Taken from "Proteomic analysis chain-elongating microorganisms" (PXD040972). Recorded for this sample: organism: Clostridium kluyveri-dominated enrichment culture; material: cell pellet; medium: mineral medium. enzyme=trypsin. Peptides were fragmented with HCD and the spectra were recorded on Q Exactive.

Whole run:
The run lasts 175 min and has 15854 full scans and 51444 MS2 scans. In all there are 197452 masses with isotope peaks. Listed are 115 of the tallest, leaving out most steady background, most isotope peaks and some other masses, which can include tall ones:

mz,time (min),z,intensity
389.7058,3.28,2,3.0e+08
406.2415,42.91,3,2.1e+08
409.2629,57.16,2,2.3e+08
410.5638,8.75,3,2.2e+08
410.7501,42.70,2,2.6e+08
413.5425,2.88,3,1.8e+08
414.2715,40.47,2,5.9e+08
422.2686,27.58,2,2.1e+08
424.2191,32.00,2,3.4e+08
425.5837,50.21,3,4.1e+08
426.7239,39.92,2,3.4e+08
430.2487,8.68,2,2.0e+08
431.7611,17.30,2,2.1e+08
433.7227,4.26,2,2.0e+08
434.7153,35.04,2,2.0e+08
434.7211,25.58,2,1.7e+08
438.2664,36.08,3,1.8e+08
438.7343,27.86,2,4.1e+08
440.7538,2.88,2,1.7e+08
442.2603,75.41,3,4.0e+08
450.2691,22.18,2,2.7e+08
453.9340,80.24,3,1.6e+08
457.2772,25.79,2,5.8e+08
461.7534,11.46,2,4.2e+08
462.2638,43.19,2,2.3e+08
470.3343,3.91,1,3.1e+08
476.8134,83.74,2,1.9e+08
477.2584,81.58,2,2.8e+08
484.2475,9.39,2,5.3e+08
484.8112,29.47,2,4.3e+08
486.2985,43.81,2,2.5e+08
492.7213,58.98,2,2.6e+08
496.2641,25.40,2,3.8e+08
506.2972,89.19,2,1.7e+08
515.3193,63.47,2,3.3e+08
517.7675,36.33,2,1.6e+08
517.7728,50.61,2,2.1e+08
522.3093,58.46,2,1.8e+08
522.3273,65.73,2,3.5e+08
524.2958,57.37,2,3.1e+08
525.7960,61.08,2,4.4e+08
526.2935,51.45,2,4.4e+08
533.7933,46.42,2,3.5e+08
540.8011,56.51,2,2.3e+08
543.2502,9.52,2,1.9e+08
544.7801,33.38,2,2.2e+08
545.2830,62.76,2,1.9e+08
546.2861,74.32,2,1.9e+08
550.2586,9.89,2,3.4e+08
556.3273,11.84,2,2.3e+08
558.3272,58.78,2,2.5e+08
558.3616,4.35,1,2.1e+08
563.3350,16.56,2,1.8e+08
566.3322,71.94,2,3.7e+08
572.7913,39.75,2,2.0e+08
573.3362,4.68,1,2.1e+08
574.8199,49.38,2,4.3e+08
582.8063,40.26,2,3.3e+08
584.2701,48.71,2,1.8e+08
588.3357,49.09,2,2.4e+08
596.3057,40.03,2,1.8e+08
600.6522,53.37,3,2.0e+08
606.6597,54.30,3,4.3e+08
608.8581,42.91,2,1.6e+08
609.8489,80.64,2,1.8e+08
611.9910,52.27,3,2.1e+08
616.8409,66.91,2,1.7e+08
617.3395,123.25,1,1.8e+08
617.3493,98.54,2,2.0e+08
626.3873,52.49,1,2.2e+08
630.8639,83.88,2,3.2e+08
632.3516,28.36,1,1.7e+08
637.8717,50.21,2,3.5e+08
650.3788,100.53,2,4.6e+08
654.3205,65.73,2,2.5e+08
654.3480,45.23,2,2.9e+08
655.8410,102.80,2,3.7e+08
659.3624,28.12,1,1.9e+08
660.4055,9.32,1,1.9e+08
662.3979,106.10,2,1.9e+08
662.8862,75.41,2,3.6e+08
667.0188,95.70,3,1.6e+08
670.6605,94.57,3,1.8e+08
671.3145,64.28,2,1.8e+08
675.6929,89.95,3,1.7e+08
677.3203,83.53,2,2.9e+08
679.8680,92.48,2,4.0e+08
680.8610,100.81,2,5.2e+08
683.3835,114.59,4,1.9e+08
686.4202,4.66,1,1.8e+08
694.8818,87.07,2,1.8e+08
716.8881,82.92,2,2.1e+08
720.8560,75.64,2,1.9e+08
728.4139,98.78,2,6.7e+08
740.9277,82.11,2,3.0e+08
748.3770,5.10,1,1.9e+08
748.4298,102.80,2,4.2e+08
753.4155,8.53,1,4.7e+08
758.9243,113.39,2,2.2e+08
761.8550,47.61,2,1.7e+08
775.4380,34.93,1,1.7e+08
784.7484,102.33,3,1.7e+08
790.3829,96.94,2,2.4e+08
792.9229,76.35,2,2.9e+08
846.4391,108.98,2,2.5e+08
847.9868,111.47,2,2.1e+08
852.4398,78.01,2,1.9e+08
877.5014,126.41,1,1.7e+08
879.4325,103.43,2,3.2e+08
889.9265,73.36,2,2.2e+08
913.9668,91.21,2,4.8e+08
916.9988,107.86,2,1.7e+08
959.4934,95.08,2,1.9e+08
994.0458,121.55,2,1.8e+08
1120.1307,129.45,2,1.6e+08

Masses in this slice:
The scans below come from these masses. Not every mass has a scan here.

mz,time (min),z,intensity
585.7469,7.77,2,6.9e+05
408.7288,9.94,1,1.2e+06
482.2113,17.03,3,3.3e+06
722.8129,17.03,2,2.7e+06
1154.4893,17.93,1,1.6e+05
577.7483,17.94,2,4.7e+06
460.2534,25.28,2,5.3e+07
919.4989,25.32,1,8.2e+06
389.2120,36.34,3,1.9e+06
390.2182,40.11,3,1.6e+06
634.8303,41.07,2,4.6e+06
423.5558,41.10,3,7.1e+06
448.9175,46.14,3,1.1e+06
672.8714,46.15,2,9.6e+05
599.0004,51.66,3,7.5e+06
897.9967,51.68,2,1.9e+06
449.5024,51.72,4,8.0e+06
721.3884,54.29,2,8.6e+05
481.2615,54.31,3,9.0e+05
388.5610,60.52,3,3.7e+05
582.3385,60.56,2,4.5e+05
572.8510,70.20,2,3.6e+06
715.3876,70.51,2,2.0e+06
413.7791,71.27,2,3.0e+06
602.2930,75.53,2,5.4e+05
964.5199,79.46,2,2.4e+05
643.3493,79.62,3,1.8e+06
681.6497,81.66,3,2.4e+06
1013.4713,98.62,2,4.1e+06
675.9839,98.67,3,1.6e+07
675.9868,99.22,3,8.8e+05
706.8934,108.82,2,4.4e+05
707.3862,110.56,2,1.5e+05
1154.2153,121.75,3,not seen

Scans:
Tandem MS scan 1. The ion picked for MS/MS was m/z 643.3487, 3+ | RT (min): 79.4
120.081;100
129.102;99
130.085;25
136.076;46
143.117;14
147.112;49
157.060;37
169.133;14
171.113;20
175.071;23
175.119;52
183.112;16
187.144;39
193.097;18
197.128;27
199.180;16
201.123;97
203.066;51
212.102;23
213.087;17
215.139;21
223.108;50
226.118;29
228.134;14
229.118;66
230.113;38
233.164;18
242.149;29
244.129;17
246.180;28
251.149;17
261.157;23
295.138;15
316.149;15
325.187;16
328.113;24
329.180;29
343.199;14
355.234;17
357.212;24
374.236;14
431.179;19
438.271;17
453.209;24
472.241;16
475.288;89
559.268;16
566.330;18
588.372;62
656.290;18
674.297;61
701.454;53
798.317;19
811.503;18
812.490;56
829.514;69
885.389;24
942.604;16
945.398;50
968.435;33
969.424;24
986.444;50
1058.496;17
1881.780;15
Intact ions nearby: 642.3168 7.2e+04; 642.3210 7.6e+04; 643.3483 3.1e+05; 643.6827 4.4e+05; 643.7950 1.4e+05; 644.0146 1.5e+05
Peak annotations: 147.112 [y1], 246.180 [y2], 374.236 [y3], 475.288 [y4], 588.372 [y5], 701.454 [y6], 829.514 [y7], 942.604 [y8], 203.066 [b2], 316.149 [b3], 431.179 [b4], 559.268 [b5], 674.297 [b6], 885.389 [b8], 986.444 [b9], 129.102 [y1-H2O], 130.085 [y1-NH3], 357.212 [y3-NH3], 811.503 [y7-H2O], 812.490 [y7-NH3], 656.290 [b6-H2O], 968.435 [b9-H2O], 969.424 [b9-NH3], 175.071 [a2], 187.144 [int TI-CO], 197.128 [int TI-H2O], 201.123 [int DL-CO], 212.102 [int PN], 213.087 [int DP], 215.139 [int TI], 228.134 [int QV], 229.118 [int DL], 230.113 [int TQ], 242.149 [int IQ], 244.129 [int DK], 325.187 [int TIQ-H2O], 329.180 [int NTI], 343.199 [int TIQ], 355.234 [int IQL], 472.241 [int DLDK]
Likeliest peptide: SDLDKDPNTIQLITQVK (99%)

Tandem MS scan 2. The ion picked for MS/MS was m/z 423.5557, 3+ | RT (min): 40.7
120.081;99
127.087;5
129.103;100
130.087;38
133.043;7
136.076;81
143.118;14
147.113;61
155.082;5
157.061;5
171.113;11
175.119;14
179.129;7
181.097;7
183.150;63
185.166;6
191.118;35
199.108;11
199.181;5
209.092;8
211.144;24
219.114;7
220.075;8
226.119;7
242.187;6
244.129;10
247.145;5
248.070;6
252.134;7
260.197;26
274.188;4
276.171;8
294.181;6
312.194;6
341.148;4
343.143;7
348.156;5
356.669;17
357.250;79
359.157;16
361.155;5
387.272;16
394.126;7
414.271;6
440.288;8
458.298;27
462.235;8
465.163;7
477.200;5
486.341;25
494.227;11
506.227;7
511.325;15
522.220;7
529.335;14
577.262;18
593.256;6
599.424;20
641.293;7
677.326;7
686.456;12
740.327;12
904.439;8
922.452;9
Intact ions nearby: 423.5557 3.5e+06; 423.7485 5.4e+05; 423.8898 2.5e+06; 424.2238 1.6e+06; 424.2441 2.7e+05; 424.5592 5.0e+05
Peak annotations: 147.113 [y1], 260.197 [y2], 357.250 [y3], 179.129 [y3 2+], 458.298 [y4], 529.335 [y5], 922.452 [y8], 219.114 [b2], 462.235 [b4], 577.262 [b5], 740.327 [b6], 129.103 [y1-H2O], 130.087 [y1-NH3], 242.187 [y2-H2O], 440.288 [y4-H2O], 511.325 [y5-H2O], 904.439 [y8-H2O], 191.118 [a2], 171.113 [int TP-CO], 181.097 [int TP-H2O], 183.150 [int PI-CO], 199.108 [int TP], 211.144 [int PI], 244.129 [int KD], 276.171 [int FK], 294.181 [int TPI-H2O], 312.194 [int TPI], 359.157 [int KDD], 394.126 [int DDY], 465.163 [int DDYA], 506.227 [int FKDD], 522.220 [int KDDY], 120.081 [imm F], 136.076 [imm Y]
Likeliest peptide: AFKDDYATPIK (99%)

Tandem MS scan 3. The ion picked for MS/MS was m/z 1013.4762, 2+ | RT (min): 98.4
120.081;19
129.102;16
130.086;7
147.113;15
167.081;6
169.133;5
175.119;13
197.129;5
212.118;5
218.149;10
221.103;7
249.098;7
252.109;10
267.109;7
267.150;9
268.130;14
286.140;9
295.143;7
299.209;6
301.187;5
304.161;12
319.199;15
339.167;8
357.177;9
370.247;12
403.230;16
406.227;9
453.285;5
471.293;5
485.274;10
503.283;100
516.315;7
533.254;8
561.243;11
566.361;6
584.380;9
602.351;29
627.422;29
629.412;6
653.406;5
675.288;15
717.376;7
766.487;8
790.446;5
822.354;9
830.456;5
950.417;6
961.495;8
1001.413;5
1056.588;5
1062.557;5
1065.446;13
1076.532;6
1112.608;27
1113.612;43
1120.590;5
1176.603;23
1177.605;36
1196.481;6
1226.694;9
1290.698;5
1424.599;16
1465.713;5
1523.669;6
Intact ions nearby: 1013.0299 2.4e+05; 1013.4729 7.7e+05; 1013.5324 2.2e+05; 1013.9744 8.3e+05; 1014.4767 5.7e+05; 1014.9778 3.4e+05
Peak annotations: 147.113 [y1], 218.149 [y2], 319.199 [y3], 406.227 [y4], 503.283 [y5], 602.351 [y6], 717.376 [y7], 830.456 [y8], 961.495 [y9], 1076.532 [y10], 1465.713 [y13], 295.143 [b2], 561.243 [b4], 675.288 [b5], 822.354 [b6], 950.417 [b7], 1065.446 [b8], 1196.481 [b9], 1424.599 [b11], 1523.669 [b12], 129.102 [y1-H2O], 130.086 [y1-NH3], 301.187 [y3-H2O], 485.274 [y5-H2O], 267.150 [a2], 533.254 [a4], 169.133 [int VP-CO], 197.129 [int VP], 249.098 [int EH-H2O], 252.109 [int HN], 267.109 [int EH], 268.130 [int PST-H2O], 286.140 [int PST], 357.177 [int PSTA], 120.081 [imm F]
Likeliest peptide: FFEHNFQDMLDVPSTAK (99%)

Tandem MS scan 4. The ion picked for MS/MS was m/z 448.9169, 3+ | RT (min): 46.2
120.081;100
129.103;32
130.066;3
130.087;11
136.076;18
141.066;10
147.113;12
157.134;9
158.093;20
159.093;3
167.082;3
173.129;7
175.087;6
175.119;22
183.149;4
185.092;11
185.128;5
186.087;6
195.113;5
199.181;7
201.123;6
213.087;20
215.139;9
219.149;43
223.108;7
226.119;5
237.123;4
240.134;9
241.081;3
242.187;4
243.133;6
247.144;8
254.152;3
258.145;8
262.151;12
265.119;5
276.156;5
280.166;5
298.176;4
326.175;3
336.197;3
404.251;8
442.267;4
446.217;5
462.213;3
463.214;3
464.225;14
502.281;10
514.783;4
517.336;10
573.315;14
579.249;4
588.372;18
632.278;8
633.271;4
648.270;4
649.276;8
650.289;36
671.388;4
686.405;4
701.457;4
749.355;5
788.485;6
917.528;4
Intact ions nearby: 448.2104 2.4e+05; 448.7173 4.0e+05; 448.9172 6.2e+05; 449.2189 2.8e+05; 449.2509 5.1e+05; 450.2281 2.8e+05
Peak annotations: 147.113 [y1], 276.156 [y2], 404.251 [y3], 517.336 [y4], 588.372 [y5], 701.457 [y6], 788.485 [y7], 917.528 [y8], 186.087 [b2], 129.103 [y1-H2O], 130.087 [y1-NH3], 258.145 [y2-H2O], 130.066 [y2-NH3 2+], 514.783 [y9-H2O 2+], 158.093 [a2]
Likeliest peptide: NALEESIALKEK (99%)

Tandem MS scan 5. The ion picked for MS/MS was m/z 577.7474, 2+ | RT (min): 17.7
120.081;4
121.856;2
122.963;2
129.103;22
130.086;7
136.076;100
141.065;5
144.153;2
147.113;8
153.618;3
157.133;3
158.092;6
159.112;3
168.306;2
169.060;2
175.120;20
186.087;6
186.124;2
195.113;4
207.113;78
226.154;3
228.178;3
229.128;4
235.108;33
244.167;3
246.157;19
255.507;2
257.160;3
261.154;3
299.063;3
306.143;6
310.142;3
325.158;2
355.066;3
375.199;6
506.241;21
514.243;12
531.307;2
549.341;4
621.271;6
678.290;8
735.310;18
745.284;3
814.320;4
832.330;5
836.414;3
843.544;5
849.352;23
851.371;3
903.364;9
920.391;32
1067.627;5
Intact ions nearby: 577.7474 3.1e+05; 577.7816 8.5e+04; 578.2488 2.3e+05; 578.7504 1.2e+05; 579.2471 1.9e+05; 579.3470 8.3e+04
Peak annotations: 175.120 [y1], 246.157 [y2], 375.199 [y3], 506.241 [y4], 621.271 [y5], 678.290 [y6], 735.310 [y7], 849.352 [y8], 920.391 [y9], 235.108 [b2], 306.143 [b3], 158.092 [y1-NH3], 229.128 [y2-NH3], 832.330 [y8-NH3], 903.364 [y9-NH3], 207.113 [a2], 186.087 [int AN], 136.076 [imm Y]
Likeliest peptide: AYANGGDMEAR (99%)

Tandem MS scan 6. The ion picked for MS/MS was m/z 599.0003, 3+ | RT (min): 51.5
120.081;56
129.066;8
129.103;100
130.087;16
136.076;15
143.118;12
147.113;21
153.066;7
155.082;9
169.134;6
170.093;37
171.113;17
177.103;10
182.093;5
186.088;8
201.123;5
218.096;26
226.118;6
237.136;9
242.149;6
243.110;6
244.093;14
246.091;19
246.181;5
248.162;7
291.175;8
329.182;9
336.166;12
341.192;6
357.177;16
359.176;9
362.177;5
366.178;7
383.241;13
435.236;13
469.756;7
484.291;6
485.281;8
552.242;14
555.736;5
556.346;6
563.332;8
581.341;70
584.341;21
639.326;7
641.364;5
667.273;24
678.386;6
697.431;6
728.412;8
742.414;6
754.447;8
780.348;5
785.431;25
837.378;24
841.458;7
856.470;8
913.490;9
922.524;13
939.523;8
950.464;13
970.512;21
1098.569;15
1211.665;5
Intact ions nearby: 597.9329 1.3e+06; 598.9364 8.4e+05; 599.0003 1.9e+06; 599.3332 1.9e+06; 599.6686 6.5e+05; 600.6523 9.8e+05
Peak annotations: 147.113 [y1], 246.181 [y2], 383.241 [y3], 484.291 [y4], 581.341 [y5], 291.175 [y5 2+], 728.412 [y6], 785.431 [y7], 856.470 [y8], 913.490 [y9], 970.512 [y10], 1098.569 [y12], 1211.665 [y13], 584.341 [b6], 697.431 [b7], 754.447 [b8], 939.523 [b11], 129.103 [y1-H2O], 130.087 [y1-NH3], 563.332 [y5-H2O], 556.346 [a6], 186.088 [int GAG], 242.149 [int AGI], 243.110 [int GAGG], 244.093 [int DAG], 336.166 [int PTH], 357.177 [int DAGI], 435.236 [int PTHV], 120.081 [imm F]
Likeliest peptide: VKDAGIIGAGGAGFPTHVK (99%)

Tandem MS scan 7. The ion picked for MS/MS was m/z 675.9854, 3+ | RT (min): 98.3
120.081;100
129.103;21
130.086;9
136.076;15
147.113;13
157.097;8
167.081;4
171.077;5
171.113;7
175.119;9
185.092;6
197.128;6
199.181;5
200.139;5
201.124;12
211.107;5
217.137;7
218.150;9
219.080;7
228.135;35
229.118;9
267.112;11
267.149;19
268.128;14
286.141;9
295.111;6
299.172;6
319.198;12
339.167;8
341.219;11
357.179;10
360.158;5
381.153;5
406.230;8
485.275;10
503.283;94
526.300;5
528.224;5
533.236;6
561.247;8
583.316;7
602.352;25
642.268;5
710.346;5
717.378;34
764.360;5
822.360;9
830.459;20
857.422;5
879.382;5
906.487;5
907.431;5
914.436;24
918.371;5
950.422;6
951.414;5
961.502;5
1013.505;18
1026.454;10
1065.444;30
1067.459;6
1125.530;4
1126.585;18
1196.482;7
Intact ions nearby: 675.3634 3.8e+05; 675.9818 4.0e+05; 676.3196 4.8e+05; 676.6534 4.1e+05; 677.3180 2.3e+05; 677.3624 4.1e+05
The same neutral mass as scan 3, at another charge and at about the same time. Shared peaks include that scan's y2, y3, y4, y5, y6, y7, y8 and y9.
Peak annotations: 147.113 [y1], 218.150 [y2], 319.198 [y3], 406.230 [y4], 503.283 [y5], 602.352 [y6], 717.378 [y7], 830.459 [y8], 961.502 [y9], 561.247 [b4], 822.360 [b6], 950.422 [b7], 1065.444 [b8], 1196.482 [b9], 129.103 [y1-H2O], 130.086 [y1-NH3], 200.139 [y2-H2O], 201.124 [y2-NH3], 485.275 [y5-H2O], 267.149 [a2], 157.097 [int PS-CO], 167.081 [int PS-H2O], 185.092 [int PS], 197.128 [int VP], 229.118 [int LD], 268.128 [int PST-H2O], 286.141 [int PST], 357.179 [int PSTA], 360.158 [int DML], 381.153 [int EHN], 528.224 [int FEHN], 120.081 [imm F]
Likeliest peptide: FFEHNFQDMLDVPSTAK (99%)

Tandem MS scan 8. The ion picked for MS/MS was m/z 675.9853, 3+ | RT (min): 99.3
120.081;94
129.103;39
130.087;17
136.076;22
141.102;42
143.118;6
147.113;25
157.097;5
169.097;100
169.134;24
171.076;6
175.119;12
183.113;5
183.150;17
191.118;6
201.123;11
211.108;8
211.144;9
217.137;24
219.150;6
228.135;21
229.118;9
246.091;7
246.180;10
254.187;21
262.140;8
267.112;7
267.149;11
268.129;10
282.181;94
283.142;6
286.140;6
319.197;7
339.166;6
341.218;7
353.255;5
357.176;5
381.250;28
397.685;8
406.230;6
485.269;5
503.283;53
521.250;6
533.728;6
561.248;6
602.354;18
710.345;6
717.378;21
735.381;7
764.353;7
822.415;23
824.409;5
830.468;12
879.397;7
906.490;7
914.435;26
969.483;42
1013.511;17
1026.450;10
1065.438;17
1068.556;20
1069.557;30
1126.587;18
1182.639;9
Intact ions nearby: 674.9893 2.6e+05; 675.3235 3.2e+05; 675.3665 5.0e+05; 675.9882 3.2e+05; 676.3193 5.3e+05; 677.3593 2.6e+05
Same precursor as scan 7. Shared peaks include that scan's b8, y1, y3, y4, y5, y6, y7 and y8.
Peak annotations: 147.113 [y1], 319.197 [y3], 406.230 [y4], 503.283 [y5], 602.354 [y6], 717.378 [y7], 830.468 [y8], 561.248 [b4], 1065.438 [b8], 129.103 [y1-H2O], 130.087 [y1-NH3], 201.123 [y2-NH3], 485.269 [y5-H2O], 267.149 [a2], 268.129 [int PST-H2O], 286.140 [int PST], 357.176 [int PSTA], 120.081 [imm F]
Likeliest peptide: FFEHNFQDMLDVPSTAK (99%)

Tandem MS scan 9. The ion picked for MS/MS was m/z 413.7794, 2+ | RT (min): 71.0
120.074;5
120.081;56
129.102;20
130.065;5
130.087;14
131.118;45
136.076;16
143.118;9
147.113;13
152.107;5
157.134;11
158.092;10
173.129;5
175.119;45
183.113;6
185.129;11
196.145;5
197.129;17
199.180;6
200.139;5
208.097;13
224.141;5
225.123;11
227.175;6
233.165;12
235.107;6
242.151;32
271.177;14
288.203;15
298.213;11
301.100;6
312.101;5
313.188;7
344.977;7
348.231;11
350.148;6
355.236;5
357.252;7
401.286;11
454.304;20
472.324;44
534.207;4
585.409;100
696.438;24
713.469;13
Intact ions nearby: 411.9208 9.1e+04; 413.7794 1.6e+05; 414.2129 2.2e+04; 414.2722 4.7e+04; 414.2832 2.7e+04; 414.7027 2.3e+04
Peak annotations: 175.119 [y1], 288.203 [y2], 401.286 [y3], 472.324 [y4], 585.409 [y5], 713.469 [y6], 242.151 [b2], 355.236 [b3], 158.092 [y1-NH3], 271.177 [y2-NH3], 696.438 [y6-NH3], 224.141 [b2-H2O], 225.123 [b2-NH3], 157.134 [int LA-CO], 185.129 [int LA], 199.180 [int LL-CO], 227.175 [int LL], 298.213 [int LAL], 313.188 [int QLA]
Likeliest peptide: LQLALLR (99%)

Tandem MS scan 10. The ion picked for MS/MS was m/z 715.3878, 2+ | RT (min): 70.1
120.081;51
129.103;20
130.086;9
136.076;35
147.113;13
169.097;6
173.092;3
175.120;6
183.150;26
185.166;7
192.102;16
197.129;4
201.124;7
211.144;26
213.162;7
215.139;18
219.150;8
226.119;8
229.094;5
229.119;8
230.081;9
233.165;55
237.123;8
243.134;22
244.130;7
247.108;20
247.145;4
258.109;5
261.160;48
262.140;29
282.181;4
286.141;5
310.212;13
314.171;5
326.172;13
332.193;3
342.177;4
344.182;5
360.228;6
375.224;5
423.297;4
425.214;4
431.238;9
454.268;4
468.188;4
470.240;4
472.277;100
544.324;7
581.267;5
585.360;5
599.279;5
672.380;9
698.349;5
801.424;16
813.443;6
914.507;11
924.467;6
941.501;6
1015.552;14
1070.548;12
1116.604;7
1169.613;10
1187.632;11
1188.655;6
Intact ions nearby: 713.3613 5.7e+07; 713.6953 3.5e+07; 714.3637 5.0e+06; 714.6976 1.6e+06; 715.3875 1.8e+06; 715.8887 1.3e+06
Peak annotations: 147.113 [y1], 262.140 [y2], 375.224 [y3], 472.277 [y4], 585.360 [y5], 813.443 [y7], 941.501 [y8], 1070.548 [y9], 1169.613 [y10], 261.160 [b2], 360.228 [b3], 129.103 [y1-H2O], 130.086 [y1-NH3], 244.130 [y2-H2O], 454.268 [y4-H2O], 233.165 [a2], 183.150 [int IP-CO], 201.124 [int VE-CO], 211.144 [int IP], 219.150 [int FV-CO], 229.094 [int NN], 229.119 [int VE], 247.145 [int FV], 258.109 [int EQ], 326.172 [int PID], 342.177 [int NNI], 120.081 [imm F]
Likeliest peptide: LFVEQNNIPIDK (99%)

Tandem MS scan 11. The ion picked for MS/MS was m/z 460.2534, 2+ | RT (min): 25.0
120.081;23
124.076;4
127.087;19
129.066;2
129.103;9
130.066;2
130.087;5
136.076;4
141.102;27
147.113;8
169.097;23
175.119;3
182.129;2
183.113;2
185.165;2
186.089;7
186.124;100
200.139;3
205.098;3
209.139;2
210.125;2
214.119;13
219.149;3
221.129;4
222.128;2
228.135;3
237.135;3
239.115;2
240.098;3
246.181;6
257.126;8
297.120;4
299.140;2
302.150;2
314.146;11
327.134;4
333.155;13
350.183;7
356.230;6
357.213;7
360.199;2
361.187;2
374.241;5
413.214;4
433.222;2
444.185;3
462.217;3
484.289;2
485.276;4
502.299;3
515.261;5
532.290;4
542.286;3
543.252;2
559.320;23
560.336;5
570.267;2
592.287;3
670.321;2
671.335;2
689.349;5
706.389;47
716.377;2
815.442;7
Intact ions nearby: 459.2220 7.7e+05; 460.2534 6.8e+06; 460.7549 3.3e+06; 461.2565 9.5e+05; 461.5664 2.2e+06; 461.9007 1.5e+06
Peak annotations: 147.113 [y1], 246.181 [y2], 374.241 [y3], 502.299 [y4], 559.320 [y5], 706.389 [y6], 214.119 [b2], 361.187 [b3], 129.103 [y1-H2O], 130.087 [y1-NH3], 356.230 [y3-H2O], 357.213 [y3-NH3], 484.289 [y4-H2O], 485.276 [y4-NH3], 186.124 [a2], 186.089 [int GQ], 200.139 [int QV-CO], 205.098 [int FG], 228.135 [int QV], 257.126 [int QQ], 314.146 [int GQQ], 333.155 [int FGQ], 413.214 [int GQQV], 120.081 [imm F]
Likeliest peptide: NVFGQQVK (99%)

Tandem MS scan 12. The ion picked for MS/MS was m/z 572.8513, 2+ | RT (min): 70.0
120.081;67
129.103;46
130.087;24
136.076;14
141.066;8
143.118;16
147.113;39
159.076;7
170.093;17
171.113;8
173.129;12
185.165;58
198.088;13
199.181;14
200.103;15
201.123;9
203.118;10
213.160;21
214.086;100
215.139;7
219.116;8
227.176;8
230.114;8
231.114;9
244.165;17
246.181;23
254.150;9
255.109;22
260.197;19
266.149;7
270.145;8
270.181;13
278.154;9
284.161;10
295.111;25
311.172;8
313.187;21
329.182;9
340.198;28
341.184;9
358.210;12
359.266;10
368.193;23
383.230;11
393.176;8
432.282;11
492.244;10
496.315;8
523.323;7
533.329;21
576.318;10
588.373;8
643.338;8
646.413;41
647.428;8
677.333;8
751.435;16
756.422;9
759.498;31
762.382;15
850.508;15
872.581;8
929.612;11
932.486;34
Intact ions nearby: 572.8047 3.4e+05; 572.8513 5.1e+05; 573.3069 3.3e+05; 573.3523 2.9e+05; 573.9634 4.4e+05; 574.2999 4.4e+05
Peak annotations: 147.113 [y1], 246.181 [y2], 432.282 [y4], 533.329 [y5], 646.413 [y6], 759.498 [y7], 872.581 [y8], 129.103 [y1-H2O], 130.087 [y1-NH3], 198.088 [b3-H2O], 255.109 [b4-H2O], 368.193 [b5-H2O], 329.182 [int GTGL]
Likeliest peptide: GGTGLIITSVVK (99%)
Further peaks fit a co-eluting peptide: IVGIDAGAGIMK, 2+, precursor 572.82. Ions: 213.160 [b2], 270.181 [b3], 278.154 [y2], 576.318 [y6], 762.382 [y8], 932.486 [y10]

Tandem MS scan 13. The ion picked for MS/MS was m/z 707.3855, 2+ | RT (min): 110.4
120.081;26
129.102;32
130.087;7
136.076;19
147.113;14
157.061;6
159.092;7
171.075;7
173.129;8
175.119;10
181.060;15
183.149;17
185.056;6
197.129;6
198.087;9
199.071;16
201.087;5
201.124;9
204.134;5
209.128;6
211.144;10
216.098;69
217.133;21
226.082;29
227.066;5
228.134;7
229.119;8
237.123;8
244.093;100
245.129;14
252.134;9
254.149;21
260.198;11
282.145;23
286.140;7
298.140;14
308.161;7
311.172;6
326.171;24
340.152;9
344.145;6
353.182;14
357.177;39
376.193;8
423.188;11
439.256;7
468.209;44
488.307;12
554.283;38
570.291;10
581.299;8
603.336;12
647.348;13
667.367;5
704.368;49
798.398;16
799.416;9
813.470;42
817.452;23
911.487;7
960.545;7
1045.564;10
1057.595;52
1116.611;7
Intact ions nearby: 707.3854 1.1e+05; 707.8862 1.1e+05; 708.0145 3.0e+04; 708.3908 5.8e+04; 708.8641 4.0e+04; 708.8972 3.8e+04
Peak annotations: 147.113 [y1], 260.198 [y2], 488.307 [y4], 603.336 [y5], 813.470 [y7], 960.545 [y8], 1057.595 [y9], 244.093 [b2], 357.177 [b3], 129.102 [y1-H2O], 130.087 [y1-NH3], 226.082 [b2-H2O], 227.066 [b2-NH3], 340.152 [b3-NH3], 216.098 [a2], 183.149 [int IP-CO], 201.124 [int IN(deam)-CO], 211.144 [int IP], 217.133 [int PF-CO], 229.119 [int IN(deam)], 245.129 [int PF], 326.171 [int PIN(deam)], 344.145 [int N(deam)LD], 439.256 [int PIN(deam)L], 554.283 [int PIN(deam)LD], 570.291 [int PFPIN(deam)], 667.367 [int PIN(deam)LDI], 120.081 [imm F]
Likeliest peptide: NEIPFPIN(deam)LDIK (99%)

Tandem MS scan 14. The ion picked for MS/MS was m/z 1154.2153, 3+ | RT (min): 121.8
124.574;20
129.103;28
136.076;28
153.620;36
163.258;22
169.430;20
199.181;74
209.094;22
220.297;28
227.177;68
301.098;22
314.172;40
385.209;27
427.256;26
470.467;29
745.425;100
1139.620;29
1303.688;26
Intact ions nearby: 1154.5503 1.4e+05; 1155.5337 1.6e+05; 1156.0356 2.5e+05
Peak annotations: 745.425 [y6], 1139.620 [y9], 227.177 [b2], 427.256 [b4], 129.103 [y1-H2O], 199.181 [a2], 314.172 [int LEA], 385.209 [int LEAA], 136.076 [imm Y]
Likeliest peptide: ILEAAGYDAFNADLGTYDAWYWAHPPLYQK at M+1 (55%)

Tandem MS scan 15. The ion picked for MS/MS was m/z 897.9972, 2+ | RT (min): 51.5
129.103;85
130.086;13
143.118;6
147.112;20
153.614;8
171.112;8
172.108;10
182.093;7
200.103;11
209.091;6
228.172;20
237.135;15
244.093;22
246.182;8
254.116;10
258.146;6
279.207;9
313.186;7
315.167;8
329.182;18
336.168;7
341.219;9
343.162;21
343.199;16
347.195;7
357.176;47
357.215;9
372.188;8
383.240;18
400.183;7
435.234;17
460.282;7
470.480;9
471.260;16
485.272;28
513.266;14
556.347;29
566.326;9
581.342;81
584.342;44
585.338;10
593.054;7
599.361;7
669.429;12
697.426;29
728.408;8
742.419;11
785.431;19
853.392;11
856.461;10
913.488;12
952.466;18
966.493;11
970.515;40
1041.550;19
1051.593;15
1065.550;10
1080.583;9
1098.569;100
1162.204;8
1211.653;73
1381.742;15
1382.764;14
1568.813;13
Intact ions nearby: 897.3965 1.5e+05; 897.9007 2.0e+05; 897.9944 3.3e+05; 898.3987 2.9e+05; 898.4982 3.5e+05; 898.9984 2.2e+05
The same neutral mass as scan 6, at another charge and at about the same time. Shared peaks include that scan's y5, y6, y7, y8, y9, y10, y12 and y13.
Peak annotations: 147.112 [y1], 246.182 [y2], 383.240 [y3], 581.342 [y5], 728.408 [y6], 785.431 [y7], 856.461 [y8], 913.488 [y9], 970.515 [y10], 1041.550 [y11], 1098.569 [y12], 1211.653 [y13], 1381.742 [y15], 228.172 [b2], 343.199 [b3], 471.260 [b5], 584.342 [b6], 697.426 [b7], 129.103 [y1-H2O], 130.086 [y1-NH3], 566.326 [b6-H2O], 556.347 [a6], 669.429 [a7], 143.118 [int GI-CO], 171.112 [int GI], 237.135 [int HV], 244.093 [int DAG], 315.167 [int KDA], 336.168 [int PTH], 341.219 [int GIIG], 357.176 [int DAGI], 372.188 [int KDAG], 435.234 [int PTHV]
Likeliest peptide: VKDAGIIGAGGAGFPTHVK (99%)

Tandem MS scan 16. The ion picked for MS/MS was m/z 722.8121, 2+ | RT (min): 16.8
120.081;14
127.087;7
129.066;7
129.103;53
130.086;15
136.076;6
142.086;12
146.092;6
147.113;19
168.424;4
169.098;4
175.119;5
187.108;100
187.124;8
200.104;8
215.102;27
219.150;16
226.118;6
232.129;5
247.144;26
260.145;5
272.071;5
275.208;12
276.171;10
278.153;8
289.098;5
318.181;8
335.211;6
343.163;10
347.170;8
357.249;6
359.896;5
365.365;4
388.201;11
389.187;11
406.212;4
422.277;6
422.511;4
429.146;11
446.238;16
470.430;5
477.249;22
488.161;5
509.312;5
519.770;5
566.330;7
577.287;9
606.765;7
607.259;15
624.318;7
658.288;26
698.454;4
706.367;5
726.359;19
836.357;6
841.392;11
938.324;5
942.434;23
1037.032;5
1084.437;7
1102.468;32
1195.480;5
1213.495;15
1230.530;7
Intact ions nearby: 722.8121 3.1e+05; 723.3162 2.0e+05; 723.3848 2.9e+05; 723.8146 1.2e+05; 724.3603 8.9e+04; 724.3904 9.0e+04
Peak annotations: 147.113 [y1], 275.208 [y2], 422.277 [y3], 509.312 [y4], 566.330 [y5], 726.359 [y6], 841.392 [y7], 942.434 [y8], 1102.468 [y9], 1230.530 [y10], 215.102 [b2], 343.163 [b3], 129.103 [y1-H2O], 130.086 [y1-NH3], 1213.495 [y10-NH3], 606.765 [y10-H2O 2+], 607.259 [y10-NH3 2+], 187.108 [a2], 276.171 [int FK], 289.098 [int QC(cam)], 120.081 [imm F]
Likeliest peptide: DVQC(cam)TDC(cam)GSFKK (99%)

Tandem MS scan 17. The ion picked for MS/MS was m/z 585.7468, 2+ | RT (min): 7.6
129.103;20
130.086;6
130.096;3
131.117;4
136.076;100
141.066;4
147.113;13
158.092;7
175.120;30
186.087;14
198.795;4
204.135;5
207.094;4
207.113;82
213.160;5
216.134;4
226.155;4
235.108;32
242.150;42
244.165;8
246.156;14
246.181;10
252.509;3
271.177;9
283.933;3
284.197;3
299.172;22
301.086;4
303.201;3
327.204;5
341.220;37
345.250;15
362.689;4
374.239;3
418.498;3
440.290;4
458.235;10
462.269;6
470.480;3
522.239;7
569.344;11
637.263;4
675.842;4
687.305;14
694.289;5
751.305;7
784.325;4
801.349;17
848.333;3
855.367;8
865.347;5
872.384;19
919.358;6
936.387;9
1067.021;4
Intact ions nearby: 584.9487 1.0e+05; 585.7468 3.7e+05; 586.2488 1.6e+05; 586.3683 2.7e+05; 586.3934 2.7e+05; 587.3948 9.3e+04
Compared with scan 5, the neutral mass is about 16.00 Da heavier. The peaks in common include that scan's b2, y1 and y2. Moved by the same mass: scan 5's y4 to 522.239, y5 to 637.263, y6 to 694.289, y7 to 751.305, y8 to 865.347.
Peak annotations: 175.120 [y1], 246.156 [y2], 522.239 [y4], 637.263 [y5], 694.289 [y6], 751.305 [y7], 865.347 [y8], 936.387 [y9], 235.108 [b2], 158.092 [y1-NH3], 458.235 [y4-CH4SO], 687.305 [y7-CH4SO], 801.349 [y8-CH4SO], 848.333 [y8-NH3], 872.384 [y9-CH4SO], 919.358 [y9-NH3], 207.113 [a2], 186.087 [int AN], 136.076 [imm Y]
Likeliest peptide: AYANGGDM(ox)EAR (99%)

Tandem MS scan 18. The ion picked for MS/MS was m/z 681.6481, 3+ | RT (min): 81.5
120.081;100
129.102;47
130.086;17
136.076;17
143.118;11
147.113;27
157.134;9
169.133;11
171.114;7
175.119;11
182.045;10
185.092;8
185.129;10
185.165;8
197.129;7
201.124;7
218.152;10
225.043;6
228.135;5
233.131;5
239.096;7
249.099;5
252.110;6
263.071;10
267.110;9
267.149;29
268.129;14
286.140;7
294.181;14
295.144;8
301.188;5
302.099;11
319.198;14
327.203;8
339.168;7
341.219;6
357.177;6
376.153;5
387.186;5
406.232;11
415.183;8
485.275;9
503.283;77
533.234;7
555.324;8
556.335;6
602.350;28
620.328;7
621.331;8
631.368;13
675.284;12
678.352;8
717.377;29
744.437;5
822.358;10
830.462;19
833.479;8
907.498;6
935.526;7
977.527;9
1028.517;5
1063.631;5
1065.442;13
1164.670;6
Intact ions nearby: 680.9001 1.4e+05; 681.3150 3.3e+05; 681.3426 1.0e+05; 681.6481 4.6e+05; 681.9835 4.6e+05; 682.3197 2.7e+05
Peak annotations: 147.113 [y1], 218.152 [y2], 319.198 [y3], 406.232 [y4], 503.283 [y5], 602.350 [y6], 717.377 [y7], 830.462 [y8], 295.144 [b2], 675.284 [b5], 822.358 [b6], 1065.442 [b8], 129.102 [y1-H2O], 130.086 [y1-NH3], 201.124 [y2-NH3], 301.188 [y3-H2O], 485.275 [y5-H2O], 267.149 [a2], 169.133 [int VP-CO], 185.092 [int PS], 197.129 [int VP], 249.099 [int EH-H2O], 252.110 [int HN], 263.071 [int DM(ox)], 267.110 [int EH], 268.129 [int PST-H2O], 286.140 [int PST], 357.177 [int PSTA], 376.153 [int DM(ox)L], 120.081 [imm F]
Likeliest peptide: FFEHNFQDM(ox)LDVPSTAK at M+1 (99%)

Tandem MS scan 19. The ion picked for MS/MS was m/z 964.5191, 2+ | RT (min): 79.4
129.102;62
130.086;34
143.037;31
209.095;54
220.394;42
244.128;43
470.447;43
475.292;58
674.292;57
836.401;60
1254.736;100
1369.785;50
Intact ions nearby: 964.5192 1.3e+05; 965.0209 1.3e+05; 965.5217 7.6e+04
Peak annotations: 475.292 [y4], 1254.736 [y11], 1369.785 [y12], 674.292 [b6], 129.102 [y1-H2O], 130.086 [y1-NH3], 244.128 [int DK]
Likeliest peptide: SDLDKDPNTIQLITQVK (60%)

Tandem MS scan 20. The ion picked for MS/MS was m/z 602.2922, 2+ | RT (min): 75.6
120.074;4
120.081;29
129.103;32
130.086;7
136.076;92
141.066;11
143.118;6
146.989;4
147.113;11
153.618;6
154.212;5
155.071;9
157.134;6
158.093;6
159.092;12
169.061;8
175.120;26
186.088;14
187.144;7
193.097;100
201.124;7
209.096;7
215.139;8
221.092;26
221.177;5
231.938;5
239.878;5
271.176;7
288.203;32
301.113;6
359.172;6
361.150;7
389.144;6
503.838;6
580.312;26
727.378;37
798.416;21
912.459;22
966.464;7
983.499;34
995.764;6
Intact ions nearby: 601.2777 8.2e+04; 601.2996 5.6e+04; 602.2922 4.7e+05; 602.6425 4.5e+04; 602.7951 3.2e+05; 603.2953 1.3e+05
Peak annotations: 175.120 [y1], 288.203 [y2], 580.312 [y4], 727.378 [y5], 798.416 [y6], 912.459 [y7], 983.499 [y8], 221.092 [b2], 158.093 [y1-NH3], 271.176 [y2-NH3], 966.464 [y8-NH3], 389.144 [b4-NH3], 193.097 [a2], 186.088 [int AN], 120.081 [imm F], 136.076 [imm Y]
Likeliest peptide: GYANAFYEIR (99%)

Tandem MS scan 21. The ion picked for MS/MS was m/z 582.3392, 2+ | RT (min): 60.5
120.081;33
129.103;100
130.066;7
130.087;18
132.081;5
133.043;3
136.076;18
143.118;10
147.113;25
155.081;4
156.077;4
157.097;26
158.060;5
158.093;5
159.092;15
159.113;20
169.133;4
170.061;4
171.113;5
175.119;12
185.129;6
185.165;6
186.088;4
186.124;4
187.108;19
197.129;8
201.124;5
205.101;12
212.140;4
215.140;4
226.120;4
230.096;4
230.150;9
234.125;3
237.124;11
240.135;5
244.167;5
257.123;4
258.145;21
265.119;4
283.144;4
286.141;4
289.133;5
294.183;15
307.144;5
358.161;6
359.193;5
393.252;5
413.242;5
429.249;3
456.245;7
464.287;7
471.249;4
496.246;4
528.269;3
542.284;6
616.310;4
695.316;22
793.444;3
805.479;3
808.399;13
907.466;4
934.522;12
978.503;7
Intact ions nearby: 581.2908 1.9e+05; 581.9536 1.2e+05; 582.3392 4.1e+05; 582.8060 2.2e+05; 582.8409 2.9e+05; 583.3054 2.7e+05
Peak annotations: 147.113 [y1], 294.183 [y2], 393.252 [y3], 464.287 [y4], 805.479 [y7], 934.522 [y8], 230.150 [b2], 359.193 [b3], 129.103 [y1-H2O], 130.087 [y1-NH3], 212.140 [b2-H2O], 358.161 [int EDL], 413.242 [int DLIA], 471.249 [int EDLI], 120.081 [imm F]
Likeliest peptide: TKEDLIAVFK (99%)

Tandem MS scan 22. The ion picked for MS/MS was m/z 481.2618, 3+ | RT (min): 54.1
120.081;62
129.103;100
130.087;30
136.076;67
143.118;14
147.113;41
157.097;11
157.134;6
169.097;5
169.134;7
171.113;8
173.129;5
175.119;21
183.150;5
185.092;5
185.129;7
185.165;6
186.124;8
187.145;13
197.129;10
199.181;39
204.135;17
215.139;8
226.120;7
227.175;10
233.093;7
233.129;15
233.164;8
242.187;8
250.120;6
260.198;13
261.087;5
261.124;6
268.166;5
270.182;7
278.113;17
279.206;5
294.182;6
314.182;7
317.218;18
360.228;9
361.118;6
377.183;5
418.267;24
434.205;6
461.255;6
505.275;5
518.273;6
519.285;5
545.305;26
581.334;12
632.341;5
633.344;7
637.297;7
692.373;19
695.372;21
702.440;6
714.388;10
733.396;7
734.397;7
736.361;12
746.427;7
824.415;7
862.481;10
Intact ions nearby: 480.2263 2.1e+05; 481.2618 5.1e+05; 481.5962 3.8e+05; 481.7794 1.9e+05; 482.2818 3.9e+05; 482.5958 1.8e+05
Peak annotations: 147.113 [y1], 260.198 [y2], 317.218 [y3], 418.267 [y4], 581.334 [y5], 695.372 [y6], 824.415 [y7], 242.187 [b2], 129.103 [y1-H2O], 130.087 [y1-NH3], 377.183 [int YNV], 505.275 [int KYNV], 136.076 [imm Y]
Likeliest peptide: IKYNVENYTGLK (99%)

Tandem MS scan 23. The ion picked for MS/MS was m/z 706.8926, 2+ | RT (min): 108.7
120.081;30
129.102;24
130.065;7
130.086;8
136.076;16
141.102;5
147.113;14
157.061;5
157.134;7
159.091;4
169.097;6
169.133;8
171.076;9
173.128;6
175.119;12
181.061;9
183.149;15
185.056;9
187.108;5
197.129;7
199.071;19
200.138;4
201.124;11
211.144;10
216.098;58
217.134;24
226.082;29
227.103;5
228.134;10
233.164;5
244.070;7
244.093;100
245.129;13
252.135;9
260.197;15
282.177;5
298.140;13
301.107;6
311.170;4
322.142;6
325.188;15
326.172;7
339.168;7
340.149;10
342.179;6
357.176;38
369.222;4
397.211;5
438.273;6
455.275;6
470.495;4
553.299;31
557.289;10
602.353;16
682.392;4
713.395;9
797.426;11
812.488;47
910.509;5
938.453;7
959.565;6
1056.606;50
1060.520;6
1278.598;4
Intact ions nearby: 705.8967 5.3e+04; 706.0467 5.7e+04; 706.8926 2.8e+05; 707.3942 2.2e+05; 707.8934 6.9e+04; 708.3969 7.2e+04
Against scan 13, the neutral mass is about 0.99 Da lighter. Recurring here: that scan's b2, b3, y1 and y2. Shifted by that mass: that scan's y5 to 602.353, y7 to 812.488, y8 to 959.565, y9 to 1056.606.
Peak annotations: 147.113 [y1], 260.197 [y2], 602.353 [y5], 812.488 [y7], 959.565 [y8], 1056.606 [y9], 244.093 [b2], 357.176 [b3], 129.102 [y1-H2O], 130.086 [y1-NH3], 226.082 [b2-H2O], 339.168 [b3-H2O], 340.149 [b3-NH3], 216.098 [a2], 183.149 [int IP-CO], 200.138 [int IN-CO], 211.144 [int IP], 217.134 [int PF-CO], 228.134 [int IN], 245.129 [int PF], 325.188 [int PIN], 342.179 [int PFP], 438.273 [int PINL], 553.299 [int PINLD], 682.392 [int PFPINL], 120.081 [imm F]
Likeliest peptide: NEIPFPINLDIK (99%)

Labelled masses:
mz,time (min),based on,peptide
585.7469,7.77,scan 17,AYANGGDM(ox)EAR
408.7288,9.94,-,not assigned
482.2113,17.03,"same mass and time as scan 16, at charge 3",DVQC(cam)TDC(cam)GSFKK
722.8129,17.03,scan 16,DVQC(cam)TDC(cam)GSFKK
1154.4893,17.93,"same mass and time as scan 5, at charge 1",AYANGGDMEAR
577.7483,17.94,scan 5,AYANGGDMEAR
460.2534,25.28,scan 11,NVFGQQVK
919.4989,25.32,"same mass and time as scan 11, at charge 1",NVFGQQVK
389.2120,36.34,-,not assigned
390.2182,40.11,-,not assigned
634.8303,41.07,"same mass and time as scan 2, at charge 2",AFKDDYATPIK
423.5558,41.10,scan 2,AFKDDYATPIK
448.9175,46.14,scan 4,NALEESIALKEK
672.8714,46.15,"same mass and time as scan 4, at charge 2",NALEESIALKEK
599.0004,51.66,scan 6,VKDAGIIGAGGAGFPTHVK
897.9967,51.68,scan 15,VKDAGIIGAGGAGFPTHVK
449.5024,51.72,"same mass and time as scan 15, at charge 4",VKDAGIIGAGGAGFPTHVK
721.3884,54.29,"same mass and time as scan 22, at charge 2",IKYNVENYTGLK
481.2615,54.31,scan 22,IKYNVENYTGLK
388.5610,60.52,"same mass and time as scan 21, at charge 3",TKEDLIAVFK
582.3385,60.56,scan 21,TKEDLIAVFK
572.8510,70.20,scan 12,GGTGLIITSVVK
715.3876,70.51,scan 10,LFVEQNNIPIDK
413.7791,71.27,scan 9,LQLALLR
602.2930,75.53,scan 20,GYANAFYEIR
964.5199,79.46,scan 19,SDLDKDPNTIQLITQVK (uncertain)
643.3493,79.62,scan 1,SDLDKDPNTIQLITQVK
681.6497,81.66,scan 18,FFEHNFQDM(ox)LDVPSTAK at M+1
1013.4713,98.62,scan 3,FFEHNFQDMLDVPSTAK
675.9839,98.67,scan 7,FFEHNFQDMLDVPSTAK
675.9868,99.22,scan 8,FFEHNFQDMLDVPSTAK
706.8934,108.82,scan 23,NEIPFPINLDIK
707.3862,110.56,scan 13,NEIPFPIN(deam)LDIK
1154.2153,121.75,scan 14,ILEAAGYDAFNADLGTYDAWYWAHPPLYQK at M+1 (uncertain)